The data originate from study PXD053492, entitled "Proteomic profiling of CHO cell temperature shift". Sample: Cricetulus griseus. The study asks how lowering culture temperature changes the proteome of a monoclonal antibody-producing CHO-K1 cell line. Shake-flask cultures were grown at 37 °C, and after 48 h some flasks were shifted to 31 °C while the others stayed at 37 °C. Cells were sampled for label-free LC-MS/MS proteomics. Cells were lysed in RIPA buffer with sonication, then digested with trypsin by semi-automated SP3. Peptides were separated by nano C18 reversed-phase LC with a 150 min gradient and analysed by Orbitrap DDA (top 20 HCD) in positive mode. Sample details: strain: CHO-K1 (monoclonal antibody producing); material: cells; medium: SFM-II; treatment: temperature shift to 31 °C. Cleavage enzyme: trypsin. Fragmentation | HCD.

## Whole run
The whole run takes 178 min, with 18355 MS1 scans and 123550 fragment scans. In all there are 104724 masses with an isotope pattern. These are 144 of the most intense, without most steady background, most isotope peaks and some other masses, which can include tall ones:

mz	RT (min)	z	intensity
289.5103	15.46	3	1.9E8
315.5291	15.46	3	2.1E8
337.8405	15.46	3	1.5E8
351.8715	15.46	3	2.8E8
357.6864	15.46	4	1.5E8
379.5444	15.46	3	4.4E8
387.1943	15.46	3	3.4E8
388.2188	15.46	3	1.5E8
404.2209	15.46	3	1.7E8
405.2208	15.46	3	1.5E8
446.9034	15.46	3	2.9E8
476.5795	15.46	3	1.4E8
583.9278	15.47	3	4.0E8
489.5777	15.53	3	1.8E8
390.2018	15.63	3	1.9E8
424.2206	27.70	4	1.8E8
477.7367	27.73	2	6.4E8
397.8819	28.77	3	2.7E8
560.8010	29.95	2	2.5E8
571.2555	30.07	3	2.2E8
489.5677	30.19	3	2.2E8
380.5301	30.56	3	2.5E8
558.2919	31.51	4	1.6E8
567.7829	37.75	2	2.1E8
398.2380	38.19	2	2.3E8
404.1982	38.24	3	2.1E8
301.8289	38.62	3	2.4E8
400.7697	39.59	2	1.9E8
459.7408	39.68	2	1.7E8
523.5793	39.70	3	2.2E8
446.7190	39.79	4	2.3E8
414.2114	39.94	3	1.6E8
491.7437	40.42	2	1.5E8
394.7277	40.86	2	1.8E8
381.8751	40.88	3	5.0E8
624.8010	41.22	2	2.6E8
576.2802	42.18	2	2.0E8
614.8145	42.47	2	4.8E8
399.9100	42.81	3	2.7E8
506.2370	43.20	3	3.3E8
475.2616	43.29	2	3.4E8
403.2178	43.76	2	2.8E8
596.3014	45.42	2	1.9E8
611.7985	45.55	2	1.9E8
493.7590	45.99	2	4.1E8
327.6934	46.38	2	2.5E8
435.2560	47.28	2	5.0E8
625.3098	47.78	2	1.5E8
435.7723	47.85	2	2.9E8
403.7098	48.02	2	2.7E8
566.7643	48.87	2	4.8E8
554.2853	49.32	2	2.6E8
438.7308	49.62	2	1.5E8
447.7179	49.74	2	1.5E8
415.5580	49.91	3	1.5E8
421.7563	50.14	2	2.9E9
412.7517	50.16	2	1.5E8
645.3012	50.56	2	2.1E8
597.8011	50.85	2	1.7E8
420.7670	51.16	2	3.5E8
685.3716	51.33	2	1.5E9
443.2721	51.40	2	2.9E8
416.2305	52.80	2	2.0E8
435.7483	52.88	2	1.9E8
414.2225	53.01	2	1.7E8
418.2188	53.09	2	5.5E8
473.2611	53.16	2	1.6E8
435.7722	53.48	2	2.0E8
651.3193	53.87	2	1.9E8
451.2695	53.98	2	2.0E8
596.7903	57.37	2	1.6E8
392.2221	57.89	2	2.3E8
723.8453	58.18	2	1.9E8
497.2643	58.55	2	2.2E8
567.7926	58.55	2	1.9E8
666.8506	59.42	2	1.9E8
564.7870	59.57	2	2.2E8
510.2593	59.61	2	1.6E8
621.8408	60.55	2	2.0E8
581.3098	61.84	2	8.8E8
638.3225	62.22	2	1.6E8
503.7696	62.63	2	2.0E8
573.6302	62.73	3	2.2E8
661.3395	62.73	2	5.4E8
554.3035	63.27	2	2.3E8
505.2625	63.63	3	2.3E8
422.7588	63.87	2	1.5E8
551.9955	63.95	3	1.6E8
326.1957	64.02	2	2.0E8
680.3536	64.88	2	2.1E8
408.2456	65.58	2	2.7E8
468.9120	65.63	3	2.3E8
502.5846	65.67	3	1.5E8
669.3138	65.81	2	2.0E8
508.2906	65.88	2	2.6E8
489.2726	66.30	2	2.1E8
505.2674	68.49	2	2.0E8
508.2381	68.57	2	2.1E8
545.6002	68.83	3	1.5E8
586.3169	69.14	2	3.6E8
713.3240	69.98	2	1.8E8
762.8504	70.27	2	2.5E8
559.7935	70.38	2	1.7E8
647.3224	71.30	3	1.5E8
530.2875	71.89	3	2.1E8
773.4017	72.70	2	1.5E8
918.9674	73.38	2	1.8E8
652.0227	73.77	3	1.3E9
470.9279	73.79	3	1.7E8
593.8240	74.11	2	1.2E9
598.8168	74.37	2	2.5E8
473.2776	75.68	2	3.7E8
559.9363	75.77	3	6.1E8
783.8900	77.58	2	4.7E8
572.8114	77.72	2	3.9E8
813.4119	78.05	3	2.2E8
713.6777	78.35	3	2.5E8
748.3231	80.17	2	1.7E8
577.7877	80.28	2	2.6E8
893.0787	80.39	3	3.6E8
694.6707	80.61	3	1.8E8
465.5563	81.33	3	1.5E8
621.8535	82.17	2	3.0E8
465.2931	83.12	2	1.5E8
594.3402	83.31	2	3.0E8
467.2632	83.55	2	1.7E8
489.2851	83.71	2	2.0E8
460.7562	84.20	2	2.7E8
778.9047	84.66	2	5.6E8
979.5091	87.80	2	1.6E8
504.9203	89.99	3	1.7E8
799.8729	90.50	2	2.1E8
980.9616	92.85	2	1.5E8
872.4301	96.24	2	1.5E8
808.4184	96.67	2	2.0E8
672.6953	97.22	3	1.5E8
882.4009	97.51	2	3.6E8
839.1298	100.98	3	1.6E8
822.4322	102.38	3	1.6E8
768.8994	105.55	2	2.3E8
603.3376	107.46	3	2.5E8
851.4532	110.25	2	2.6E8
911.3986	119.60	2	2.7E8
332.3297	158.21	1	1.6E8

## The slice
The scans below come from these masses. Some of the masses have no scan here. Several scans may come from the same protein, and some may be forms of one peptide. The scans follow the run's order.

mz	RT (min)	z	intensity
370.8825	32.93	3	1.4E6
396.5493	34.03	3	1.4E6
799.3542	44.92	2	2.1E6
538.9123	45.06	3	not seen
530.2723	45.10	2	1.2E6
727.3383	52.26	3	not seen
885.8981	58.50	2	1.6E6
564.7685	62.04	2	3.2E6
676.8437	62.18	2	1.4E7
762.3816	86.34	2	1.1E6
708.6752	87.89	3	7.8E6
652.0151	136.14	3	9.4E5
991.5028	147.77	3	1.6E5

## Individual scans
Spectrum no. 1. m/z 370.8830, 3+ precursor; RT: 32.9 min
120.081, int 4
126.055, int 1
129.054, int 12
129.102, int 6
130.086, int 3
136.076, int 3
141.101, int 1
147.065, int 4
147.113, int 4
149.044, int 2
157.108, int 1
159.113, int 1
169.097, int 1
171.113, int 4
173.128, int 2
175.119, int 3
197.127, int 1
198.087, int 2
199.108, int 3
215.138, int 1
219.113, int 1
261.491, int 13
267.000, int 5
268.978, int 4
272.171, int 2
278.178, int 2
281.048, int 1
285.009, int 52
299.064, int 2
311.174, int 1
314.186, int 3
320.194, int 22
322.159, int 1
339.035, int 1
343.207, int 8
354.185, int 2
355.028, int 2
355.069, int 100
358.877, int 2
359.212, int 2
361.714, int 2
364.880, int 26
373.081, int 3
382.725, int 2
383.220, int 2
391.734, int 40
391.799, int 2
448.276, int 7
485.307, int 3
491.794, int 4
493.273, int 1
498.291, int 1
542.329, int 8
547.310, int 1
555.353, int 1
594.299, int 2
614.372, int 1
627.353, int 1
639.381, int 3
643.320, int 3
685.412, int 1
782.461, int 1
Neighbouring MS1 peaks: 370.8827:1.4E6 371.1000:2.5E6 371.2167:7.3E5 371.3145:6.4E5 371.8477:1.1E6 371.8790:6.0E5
Proposed peptide: QSLPASVRPR (confident)
Source protein: MAP7 domain-containing protein 1 isoform X2 (Map7d1, A0A9J7FCK6)
Labelled peaks: y1 = 175.119; y2 = 272.171; y5 = 614.372; y6 = 685.412; y6(2+) = 343.207; y7 = 782.461; y7(2+) = 391.734; y7(3+) = 261.491; y8(2+) = 448.276; y9(2+) = 491.794; y1-H2O = 157.108; y7-H2O(2+) = 382.725; y7-NH3(2+) = 383.220; b2-H2O = 198.087; b3-H2O = 311.174; p-H2O(3+) = 364.880

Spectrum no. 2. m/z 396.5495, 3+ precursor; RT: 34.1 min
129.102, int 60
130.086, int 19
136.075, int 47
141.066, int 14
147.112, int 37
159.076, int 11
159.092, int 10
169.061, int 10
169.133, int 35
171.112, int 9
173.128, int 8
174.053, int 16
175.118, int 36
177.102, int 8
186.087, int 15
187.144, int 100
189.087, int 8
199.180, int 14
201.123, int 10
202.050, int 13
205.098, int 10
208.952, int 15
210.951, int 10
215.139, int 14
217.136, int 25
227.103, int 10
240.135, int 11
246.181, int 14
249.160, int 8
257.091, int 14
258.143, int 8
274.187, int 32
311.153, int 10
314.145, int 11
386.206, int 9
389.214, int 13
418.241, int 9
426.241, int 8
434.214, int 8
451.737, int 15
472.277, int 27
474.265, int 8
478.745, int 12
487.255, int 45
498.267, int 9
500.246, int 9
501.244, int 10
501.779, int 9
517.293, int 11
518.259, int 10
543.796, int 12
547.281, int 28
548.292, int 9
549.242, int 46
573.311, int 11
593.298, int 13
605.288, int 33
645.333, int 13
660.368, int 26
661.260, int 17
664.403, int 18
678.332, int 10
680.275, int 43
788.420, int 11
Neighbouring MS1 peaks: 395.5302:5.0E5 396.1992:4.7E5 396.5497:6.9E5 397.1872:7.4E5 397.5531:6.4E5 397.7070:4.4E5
Proposed peptide: TLANQLEDRK (confident)
Source protein: Bifunctional lysine-specific demethylase and histidyl-hydroxylase (Riox2, A0A061I8U2)
Labelled peaks: y1 = 147.112; y3 = 418.241; y4 = 547.281; y5 = 660.368; y6 = 788.420; y7(2+) = 451.737; y8(2+) = 487.255; y9(2+) = 543.796; b2 = 215.139; y1-H2O = 129.102; y1-NH3 = 130.086; y6-NH3(2+) = 386.206; y8-NH3(2+) = 478.745; a2 = 187.144; ANQ internal = 314.145

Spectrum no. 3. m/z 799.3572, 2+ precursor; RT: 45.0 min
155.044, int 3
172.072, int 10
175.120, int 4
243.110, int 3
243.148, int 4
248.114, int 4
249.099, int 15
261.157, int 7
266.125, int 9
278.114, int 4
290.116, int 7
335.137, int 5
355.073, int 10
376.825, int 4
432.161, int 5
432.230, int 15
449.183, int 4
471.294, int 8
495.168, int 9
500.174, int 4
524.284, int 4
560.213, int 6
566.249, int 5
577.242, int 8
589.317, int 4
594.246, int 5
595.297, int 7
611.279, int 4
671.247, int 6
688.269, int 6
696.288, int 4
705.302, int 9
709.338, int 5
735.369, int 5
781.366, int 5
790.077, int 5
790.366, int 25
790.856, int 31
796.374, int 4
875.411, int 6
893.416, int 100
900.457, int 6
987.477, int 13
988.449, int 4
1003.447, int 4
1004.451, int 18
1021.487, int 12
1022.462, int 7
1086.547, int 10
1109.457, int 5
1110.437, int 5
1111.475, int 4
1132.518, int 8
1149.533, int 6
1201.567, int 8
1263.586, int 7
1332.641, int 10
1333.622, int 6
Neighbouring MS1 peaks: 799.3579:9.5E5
Proposed peptide: QHMDVSGEENPLNK (probable)
Source protein: Aminopeptidase B (Rnpep, A0A8C2MKF9)
Labelled peaks: y2 = 261.157; y4 = 471.294; y8 = 900.457; y9 = 987.477; y10 = 1086.547; y11 = 1201.567; b2 = 266.125; y2-H2O = 243.148; b2-H2O = 248.114; b2-NH3 = 249.099; b4-NH3 = 495.168; b10-NH3 = 1110.437; p-H2O(2+) = 790.366; p-NH3(2+) = 790.856

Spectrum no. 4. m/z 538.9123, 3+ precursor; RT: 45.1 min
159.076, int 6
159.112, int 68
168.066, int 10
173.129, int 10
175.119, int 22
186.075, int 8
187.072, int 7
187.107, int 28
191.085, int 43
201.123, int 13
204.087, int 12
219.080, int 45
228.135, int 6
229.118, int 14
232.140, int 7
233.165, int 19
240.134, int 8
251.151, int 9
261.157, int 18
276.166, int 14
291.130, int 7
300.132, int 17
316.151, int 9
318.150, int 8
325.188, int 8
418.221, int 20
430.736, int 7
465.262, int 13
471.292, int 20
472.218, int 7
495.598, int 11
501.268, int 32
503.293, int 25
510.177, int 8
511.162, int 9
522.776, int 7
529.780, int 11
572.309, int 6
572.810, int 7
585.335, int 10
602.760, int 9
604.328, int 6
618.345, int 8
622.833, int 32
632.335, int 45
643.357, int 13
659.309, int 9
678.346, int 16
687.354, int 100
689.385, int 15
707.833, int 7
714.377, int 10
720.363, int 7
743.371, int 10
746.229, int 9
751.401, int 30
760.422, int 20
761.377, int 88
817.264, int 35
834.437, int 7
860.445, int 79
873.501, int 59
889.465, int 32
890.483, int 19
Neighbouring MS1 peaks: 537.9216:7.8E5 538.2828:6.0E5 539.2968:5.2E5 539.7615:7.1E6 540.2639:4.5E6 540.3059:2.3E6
Proposed peptide: QHM(ox)DVSGEENPLNK as its M+1 isotope (likely)
Source protein: Aminopeptidase B (Rnpep, A0A8C2MKF9), if the peptide is right
Labelled peaks: y2 = 261.157; y4 = 471.292; y5 = 585.335; y6 = 714.377; b4-H2O = 510.177; b4-NH3 = 511.162

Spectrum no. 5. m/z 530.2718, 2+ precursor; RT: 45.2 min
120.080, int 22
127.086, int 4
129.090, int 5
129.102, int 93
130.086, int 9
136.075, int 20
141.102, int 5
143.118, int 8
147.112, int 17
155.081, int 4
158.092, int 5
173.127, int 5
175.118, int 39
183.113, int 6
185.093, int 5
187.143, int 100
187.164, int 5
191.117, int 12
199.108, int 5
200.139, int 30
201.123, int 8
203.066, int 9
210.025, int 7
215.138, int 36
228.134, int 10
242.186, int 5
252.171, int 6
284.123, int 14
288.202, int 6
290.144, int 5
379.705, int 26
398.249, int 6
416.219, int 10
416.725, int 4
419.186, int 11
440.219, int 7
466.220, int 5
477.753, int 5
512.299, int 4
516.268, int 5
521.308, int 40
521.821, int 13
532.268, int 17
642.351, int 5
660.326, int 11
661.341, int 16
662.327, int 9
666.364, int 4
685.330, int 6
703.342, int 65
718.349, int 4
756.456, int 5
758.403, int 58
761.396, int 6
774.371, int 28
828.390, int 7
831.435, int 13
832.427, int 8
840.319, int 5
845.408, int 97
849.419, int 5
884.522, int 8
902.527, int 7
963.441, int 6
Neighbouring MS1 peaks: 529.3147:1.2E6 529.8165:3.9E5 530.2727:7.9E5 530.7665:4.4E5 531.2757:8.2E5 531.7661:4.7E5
Against scan 2, this peptide measures about 128.10 Da lighter. Recurring here: scan 2's b2. Shifted by that mass: scan 2's y3 to 290.144 (y2 here), y4 to 419.186 (y3 here), y5 to 532.268 (y4 here), y6 to 660.326 (y5 here).
Proposed peptide: TLANQLEDR (confident)
Source protein: Bifunctional lysine-specific demethylase and histidyl-hydroxylase (Riox2, A0A061I8U2)
Labelled peaks: y1 = 175.118; y2 = 290.144; y3 = 419.186; y4 = 532.268; y5 = 660.326; y6 = 774.371; y7 = 845.408; b2 = 215.138; y1-NH3 = 158.092; a2 = 187.143

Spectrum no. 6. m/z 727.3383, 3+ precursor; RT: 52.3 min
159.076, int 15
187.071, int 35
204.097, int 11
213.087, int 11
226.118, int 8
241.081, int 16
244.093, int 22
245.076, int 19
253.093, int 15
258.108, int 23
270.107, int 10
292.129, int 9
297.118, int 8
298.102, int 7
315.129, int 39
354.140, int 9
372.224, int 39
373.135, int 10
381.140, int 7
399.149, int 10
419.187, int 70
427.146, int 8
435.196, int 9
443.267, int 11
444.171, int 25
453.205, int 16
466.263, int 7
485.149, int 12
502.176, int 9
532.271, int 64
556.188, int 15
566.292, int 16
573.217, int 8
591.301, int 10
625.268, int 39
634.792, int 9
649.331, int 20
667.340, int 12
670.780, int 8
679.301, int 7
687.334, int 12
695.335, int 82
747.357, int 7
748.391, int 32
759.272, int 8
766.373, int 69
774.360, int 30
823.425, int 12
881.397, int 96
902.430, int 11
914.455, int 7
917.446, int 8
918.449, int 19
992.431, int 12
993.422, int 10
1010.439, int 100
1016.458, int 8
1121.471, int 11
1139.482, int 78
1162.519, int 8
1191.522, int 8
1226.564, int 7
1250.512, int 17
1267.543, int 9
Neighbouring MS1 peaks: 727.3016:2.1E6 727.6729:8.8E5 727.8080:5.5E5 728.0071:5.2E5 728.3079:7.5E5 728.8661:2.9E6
Proposed peptide: DHTVITVGPDENQSDEAPQK (confident)
Source protein: Bifunctional lysine-specific demethylase and histidyl-hydroxylase (Riox2, A0A061I8U2)
Labelled peaks: y3 = 372.224; y4 = 443.267; y6 = 687.334; y7 = 774.360; y8 = 902.430; y9 = 1016.458; y12(2+) = 679.301; b2 = 253.093; b3 = 354.140; b4 = 453.205; b5 = 566.292; b6 = 667.340; b8 = 823.425; b14(2+) = 747.357; y12-NH3(2+) = 670.780; b4-H2O = 435.196; b6-H2O = 649.331; b7-H2O = 748.391; GPD internal = 270.107; GPDE internal = 399.149

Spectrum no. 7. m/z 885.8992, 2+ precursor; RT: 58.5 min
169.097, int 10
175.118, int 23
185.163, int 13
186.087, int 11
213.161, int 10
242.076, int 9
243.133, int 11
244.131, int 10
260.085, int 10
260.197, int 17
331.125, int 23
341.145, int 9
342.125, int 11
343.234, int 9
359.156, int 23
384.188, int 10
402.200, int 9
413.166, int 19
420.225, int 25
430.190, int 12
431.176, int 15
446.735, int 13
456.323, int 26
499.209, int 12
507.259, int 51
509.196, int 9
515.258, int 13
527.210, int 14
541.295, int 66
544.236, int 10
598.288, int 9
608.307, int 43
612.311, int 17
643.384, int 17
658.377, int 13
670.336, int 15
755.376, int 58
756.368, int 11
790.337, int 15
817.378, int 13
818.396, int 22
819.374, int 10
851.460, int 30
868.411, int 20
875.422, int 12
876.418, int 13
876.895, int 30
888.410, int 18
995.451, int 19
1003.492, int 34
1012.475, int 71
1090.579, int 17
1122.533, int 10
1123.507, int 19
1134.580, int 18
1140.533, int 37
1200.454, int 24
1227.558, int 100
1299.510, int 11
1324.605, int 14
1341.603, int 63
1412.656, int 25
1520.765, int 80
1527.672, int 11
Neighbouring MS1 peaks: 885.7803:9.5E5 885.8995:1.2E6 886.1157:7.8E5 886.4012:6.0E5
Proposed peptide: VGSDANSQQEFTSC(cam)LK (confident)
Source protein: Peroxisomal biogenesis factor 19 (PEX19, Q60415)
Labelled peaks: y2 = 260.197; y3 = 420.225; y4 = 507.259; y5 = 608.307; y6 = 755.376; y8 = 1012.475; y9 = 1140.533; y10 = 1227.558; y11 = 1341.603; y12 = 1412.656; y13 = 1527.672; b3 = 244.131; b4 = 359.156; b5 = 430.190; b6 = 544.236; y8-NH3 = 995.451; y9-H2O = 1122.533; y9-NH3 = 1123.507; b4-H2O = 341.145; b6-NH3 = 527.210; a5 = 402.200; p-H2O(2+) = 876.895; AN internal = 186.087; GSD-H2O internal = 242.076; GSD internal = 260.085; GSDA internal = 331.125

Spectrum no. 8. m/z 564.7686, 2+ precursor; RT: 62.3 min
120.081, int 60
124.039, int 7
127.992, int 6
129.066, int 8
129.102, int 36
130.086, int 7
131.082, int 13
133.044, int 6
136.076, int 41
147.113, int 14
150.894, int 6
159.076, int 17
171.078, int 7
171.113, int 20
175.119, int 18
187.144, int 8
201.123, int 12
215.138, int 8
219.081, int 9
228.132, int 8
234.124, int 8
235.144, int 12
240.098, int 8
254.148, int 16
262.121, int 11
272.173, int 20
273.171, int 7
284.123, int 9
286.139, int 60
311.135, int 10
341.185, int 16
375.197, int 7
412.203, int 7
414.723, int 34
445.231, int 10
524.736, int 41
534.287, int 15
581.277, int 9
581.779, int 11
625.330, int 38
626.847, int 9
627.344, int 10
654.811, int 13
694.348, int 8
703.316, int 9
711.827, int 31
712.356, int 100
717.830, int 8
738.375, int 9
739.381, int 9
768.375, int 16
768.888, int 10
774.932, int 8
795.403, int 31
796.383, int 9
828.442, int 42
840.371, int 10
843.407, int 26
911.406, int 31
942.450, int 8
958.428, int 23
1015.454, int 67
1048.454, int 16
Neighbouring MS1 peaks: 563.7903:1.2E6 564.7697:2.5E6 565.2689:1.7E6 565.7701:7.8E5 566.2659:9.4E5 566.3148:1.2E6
Proposed peptide: LGDMSSYSIR (confident)
Source protein: Uncharacterized protein C20orf135-like (I79_009897, G3HH02)
Labelled peaks: y1 = 175.119; y5 = 625.330; y6 = 712.356; y7 = 843.407; y8 = 958.428; y9 = 1015.454; b2 = 171.113; b3 = 286.139; y6-H2O = 694.348; Y immonium = 136.076

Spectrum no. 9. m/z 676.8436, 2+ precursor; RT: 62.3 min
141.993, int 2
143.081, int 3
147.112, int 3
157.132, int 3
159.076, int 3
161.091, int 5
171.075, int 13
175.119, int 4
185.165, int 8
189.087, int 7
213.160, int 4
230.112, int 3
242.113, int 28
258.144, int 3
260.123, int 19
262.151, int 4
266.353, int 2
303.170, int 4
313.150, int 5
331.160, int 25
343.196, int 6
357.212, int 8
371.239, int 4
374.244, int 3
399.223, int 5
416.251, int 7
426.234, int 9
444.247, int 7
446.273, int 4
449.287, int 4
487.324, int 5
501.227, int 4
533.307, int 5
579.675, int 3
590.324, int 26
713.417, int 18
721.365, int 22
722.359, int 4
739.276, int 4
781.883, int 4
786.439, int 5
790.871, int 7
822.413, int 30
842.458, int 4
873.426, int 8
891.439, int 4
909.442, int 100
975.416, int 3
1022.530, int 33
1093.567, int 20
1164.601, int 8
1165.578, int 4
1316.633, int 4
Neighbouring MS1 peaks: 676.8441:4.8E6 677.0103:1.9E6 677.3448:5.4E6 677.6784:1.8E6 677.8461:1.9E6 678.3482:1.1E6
Proposed peptide: TSAALSTMGSAISR (confident)
Source protein: Uncharacterized protein C20orf135-like (I79_009897, G3HH02)
Labelled peaks: y1 = 175.119; y2 = 262.151; y4 = 446.273; y5 = 533.307; y6 = 590.324; y7 = 721.365; y8 = 822.413; y9 = 909.442; y10 = 1022.530; y11 = 1093.567; y12 = 1164.601; b2 = 189.087; b3 = 260.123; b4 = 331.160; b5 = 444.247; y9-H2O = 891.439; b2-H2O = 171.075; b3-H2O = 242.113; b4-H2O = 313.150; b5-H2O = 426.234; a2 = 161.091; a5 = 416.251; AA internal = 143.081; SA internal = 159.076; SAA internal = 230.112; SAAL internal = 343.196
Likely also present: VLVHPPQDGEDEPELVQK, 3+, precursor 677.01. Ions: y1 = 147.112; b2 = 213.160; b4 = 449.287; y4 = 487.324; y6 = 713.417; y7 = 842.458

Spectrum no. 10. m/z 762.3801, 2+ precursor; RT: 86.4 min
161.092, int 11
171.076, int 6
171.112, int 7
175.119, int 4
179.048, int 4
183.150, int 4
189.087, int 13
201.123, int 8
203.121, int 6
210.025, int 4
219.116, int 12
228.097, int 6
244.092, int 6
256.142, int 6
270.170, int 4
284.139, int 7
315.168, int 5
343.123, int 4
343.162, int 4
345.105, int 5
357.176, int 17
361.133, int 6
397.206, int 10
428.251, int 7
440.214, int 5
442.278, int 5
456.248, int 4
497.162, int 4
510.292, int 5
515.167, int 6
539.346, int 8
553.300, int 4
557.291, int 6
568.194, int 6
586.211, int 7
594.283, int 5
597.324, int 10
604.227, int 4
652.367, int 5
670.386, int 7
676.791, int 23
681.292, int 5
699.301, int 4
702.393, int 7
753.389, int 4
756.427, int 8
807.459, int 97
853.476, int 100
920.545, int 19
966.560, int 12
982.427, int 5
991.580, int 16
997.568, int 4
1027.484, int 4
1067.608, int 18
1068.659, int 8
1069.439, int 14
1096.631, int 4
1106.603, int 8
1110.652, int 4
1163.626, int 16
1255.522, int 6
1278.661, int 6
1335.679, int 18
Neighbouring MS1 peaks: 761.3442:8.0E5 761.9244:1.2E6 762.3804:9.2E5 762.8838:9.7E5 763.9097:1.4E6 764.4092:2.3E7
Proposed peptide: STGDGDALPLSLSYK (confident)
Source protein: Diphosphomevalonate decarboxylase (Mvd, G3GRT8)
Labelled peaks: y3 = 397.206; y4 = 510.292; y5 = 597.324; y7 = 807.459; y8 = 920.545; y9 = 991.580; y10 = 1106.603; y11 = 1163.626; y12 = 1278.661; y13 = 1335.679; b2 = 189.087; b4 = 361.133; b7 = 604.227; b2-H2O = 171.076; b3-H2O = 228.097; b4-H2O = 343.123; b6-H2O = 515.167; b7-H2O = 586.211; b8-H2O = 699.301; a2 = 161.092; LS internal = 201.123; GDA internal = 244.092; GDGD internal = 345.105; GDAL internal = 357.176

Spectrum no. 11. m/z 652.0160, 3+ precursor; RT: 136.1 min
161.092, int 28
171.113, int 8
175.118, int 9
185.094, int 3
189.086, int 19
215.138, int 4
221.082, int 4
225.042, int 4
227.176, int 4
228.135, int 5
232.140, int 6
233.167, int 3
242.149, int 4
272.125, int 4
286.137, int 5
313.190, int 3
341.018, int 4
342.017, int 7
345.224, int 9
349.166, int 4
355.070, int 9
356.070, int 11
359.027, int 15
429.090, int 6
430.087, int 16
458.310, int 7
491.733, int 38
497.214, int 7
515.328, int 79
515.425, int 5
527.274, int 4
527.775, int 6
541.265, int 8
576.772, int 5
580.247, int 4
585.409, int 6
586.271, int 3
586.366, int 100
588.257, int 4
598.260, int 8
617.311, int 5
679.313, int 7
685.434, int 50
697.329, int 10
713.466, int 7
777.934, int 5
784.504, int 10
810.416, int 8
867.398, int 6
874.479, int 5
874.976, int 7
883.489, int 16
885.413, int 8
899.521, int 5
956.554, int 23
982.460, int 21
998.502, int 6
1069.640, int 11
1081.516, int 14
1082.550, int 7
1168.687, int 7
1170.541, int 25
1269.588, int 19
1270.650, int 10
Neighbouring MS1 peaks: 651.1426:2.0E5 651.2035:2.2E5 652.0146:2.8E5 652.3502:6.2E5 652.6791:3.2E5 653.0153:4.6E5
Proposed peptide: STPDFHTVIGDVVAGLLGR (confident)
Source protein: Nucleolar protein 11 isoform X5 (Nol11, A0A9J7GB79)
Labelled peaks: y1 = 175.118; y2 = 232.140; y3 = 345.224; y4 = 458.310; y5 = 515.328; y6 = 586.366; y7 = 685.434; y8 = 784.504; y9 = 899.521; y10 = 956.554; y11 = 1069.640; y12 = 1168.687; y17(2+) = 883.489; b2 = 189.086; b3 = 286.137; b8 = 885.413; b9 = 998.502; b11 = 1170.541; b12 = 1269.588; y17-H2O(2+) = 874.479; y17-NH3(2+) = 874.976; b8-H2O = 867.398; b11-H2O(2+) = 576.772; a2 = 161.092; IG internal = 171.113; LL internal = 227.176; VAG internal = 228.135; AGL internal = 242.149; GDV internal = 272.125; PDFH internal = 497.214; PDFHT internal = 598.260; PDFHTV internal = 697.329

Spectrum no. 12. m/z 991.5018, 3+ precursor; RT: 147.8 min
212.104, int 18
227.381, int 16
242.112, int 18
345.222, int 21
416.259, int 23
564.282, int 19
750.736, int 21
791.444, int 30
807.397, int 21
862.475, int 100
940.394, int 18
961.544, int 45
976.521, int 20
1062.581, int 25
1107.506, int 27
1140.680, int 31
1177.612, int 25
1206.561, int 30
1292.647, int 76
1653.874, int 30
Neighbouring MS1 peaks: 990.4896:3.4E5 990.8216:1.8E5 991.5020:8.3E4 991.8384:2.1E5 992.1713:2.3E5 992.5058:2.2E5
Proposed peptide: VAYTFDAGPNAVIFTLDDTVAEFVAAVR (probable)
Source protein: Diphosphomevalonate decarboxylase (Mvd, G3GRT8)
Labelled peaks: y3 = 345.222; y4 = 416.259; y7 = 791.444; y8 = 862.475; y9 = 961.544; y10 = 1062.581; y11 = 1177.612; y12 = 1292.647; y15 = 1653.874; b11 = 1107.506; b12 = 1206.561; b5-H2O = 564.282; PN internal = 212.104

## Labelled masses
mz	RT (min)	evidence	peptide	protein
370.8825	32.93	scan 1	QSLPASVRPR	Map7d1
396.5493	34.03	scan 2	TLANQLEDRK	Riox2
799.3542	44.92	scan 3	QHMDVSGEENPLNK	Rnpep
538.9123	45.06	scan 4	QHM(ox)DVSGEENPLNK as its M+1 isotope (uncertain)	Rnpep, if the peptide is right
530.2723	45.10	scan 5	TLANQLEDR	Riox2
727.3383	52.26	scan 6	DHTVITVGPDENQSDEAPQK	Riox2
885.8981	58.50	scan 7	VGSDANSQQEFTSC(cam)LK	PEX19
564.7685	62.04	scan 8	LGDMSSYSIR	Uncharacterized protein C20orf135-like (G3HH02)
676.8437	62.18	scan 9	TSAALSTMGSAISR	Uncharacterized protein C20orf135-like (G3HH02)
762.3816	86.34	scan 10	STGDGDALPLSLSYK	Mvd
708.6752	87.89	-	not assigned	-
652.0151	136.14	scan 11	STPDFHTVIGDVVAGLLGR	Nol11
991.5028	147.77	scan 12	VAYTFDAGPNAVIFTLDDTVAEFVAAVR	Mvd

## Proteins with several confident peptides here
- Scans 2, 5 and 6: 3 peptides of Bifunctional lysine-specific demethylase and histidyl-hydroxylase (Riox2, A0A061I8U2). These scans cover residues 314-323 and 370-389 of its 465 residues.
- Scans 8 and 9: 2 peptides of Uncharacterized protein C20orf135-like (I79_009897, G3HH02). These scans cover residues 573-586 and 588-597 of its 718 residues.
- Scans 10 and 12: 2 peptides of Diphosphomevalonate decarboxylase (Mvd, G3GRT8). These scans cover residues 96-110 and 301-328 of its 401 residues.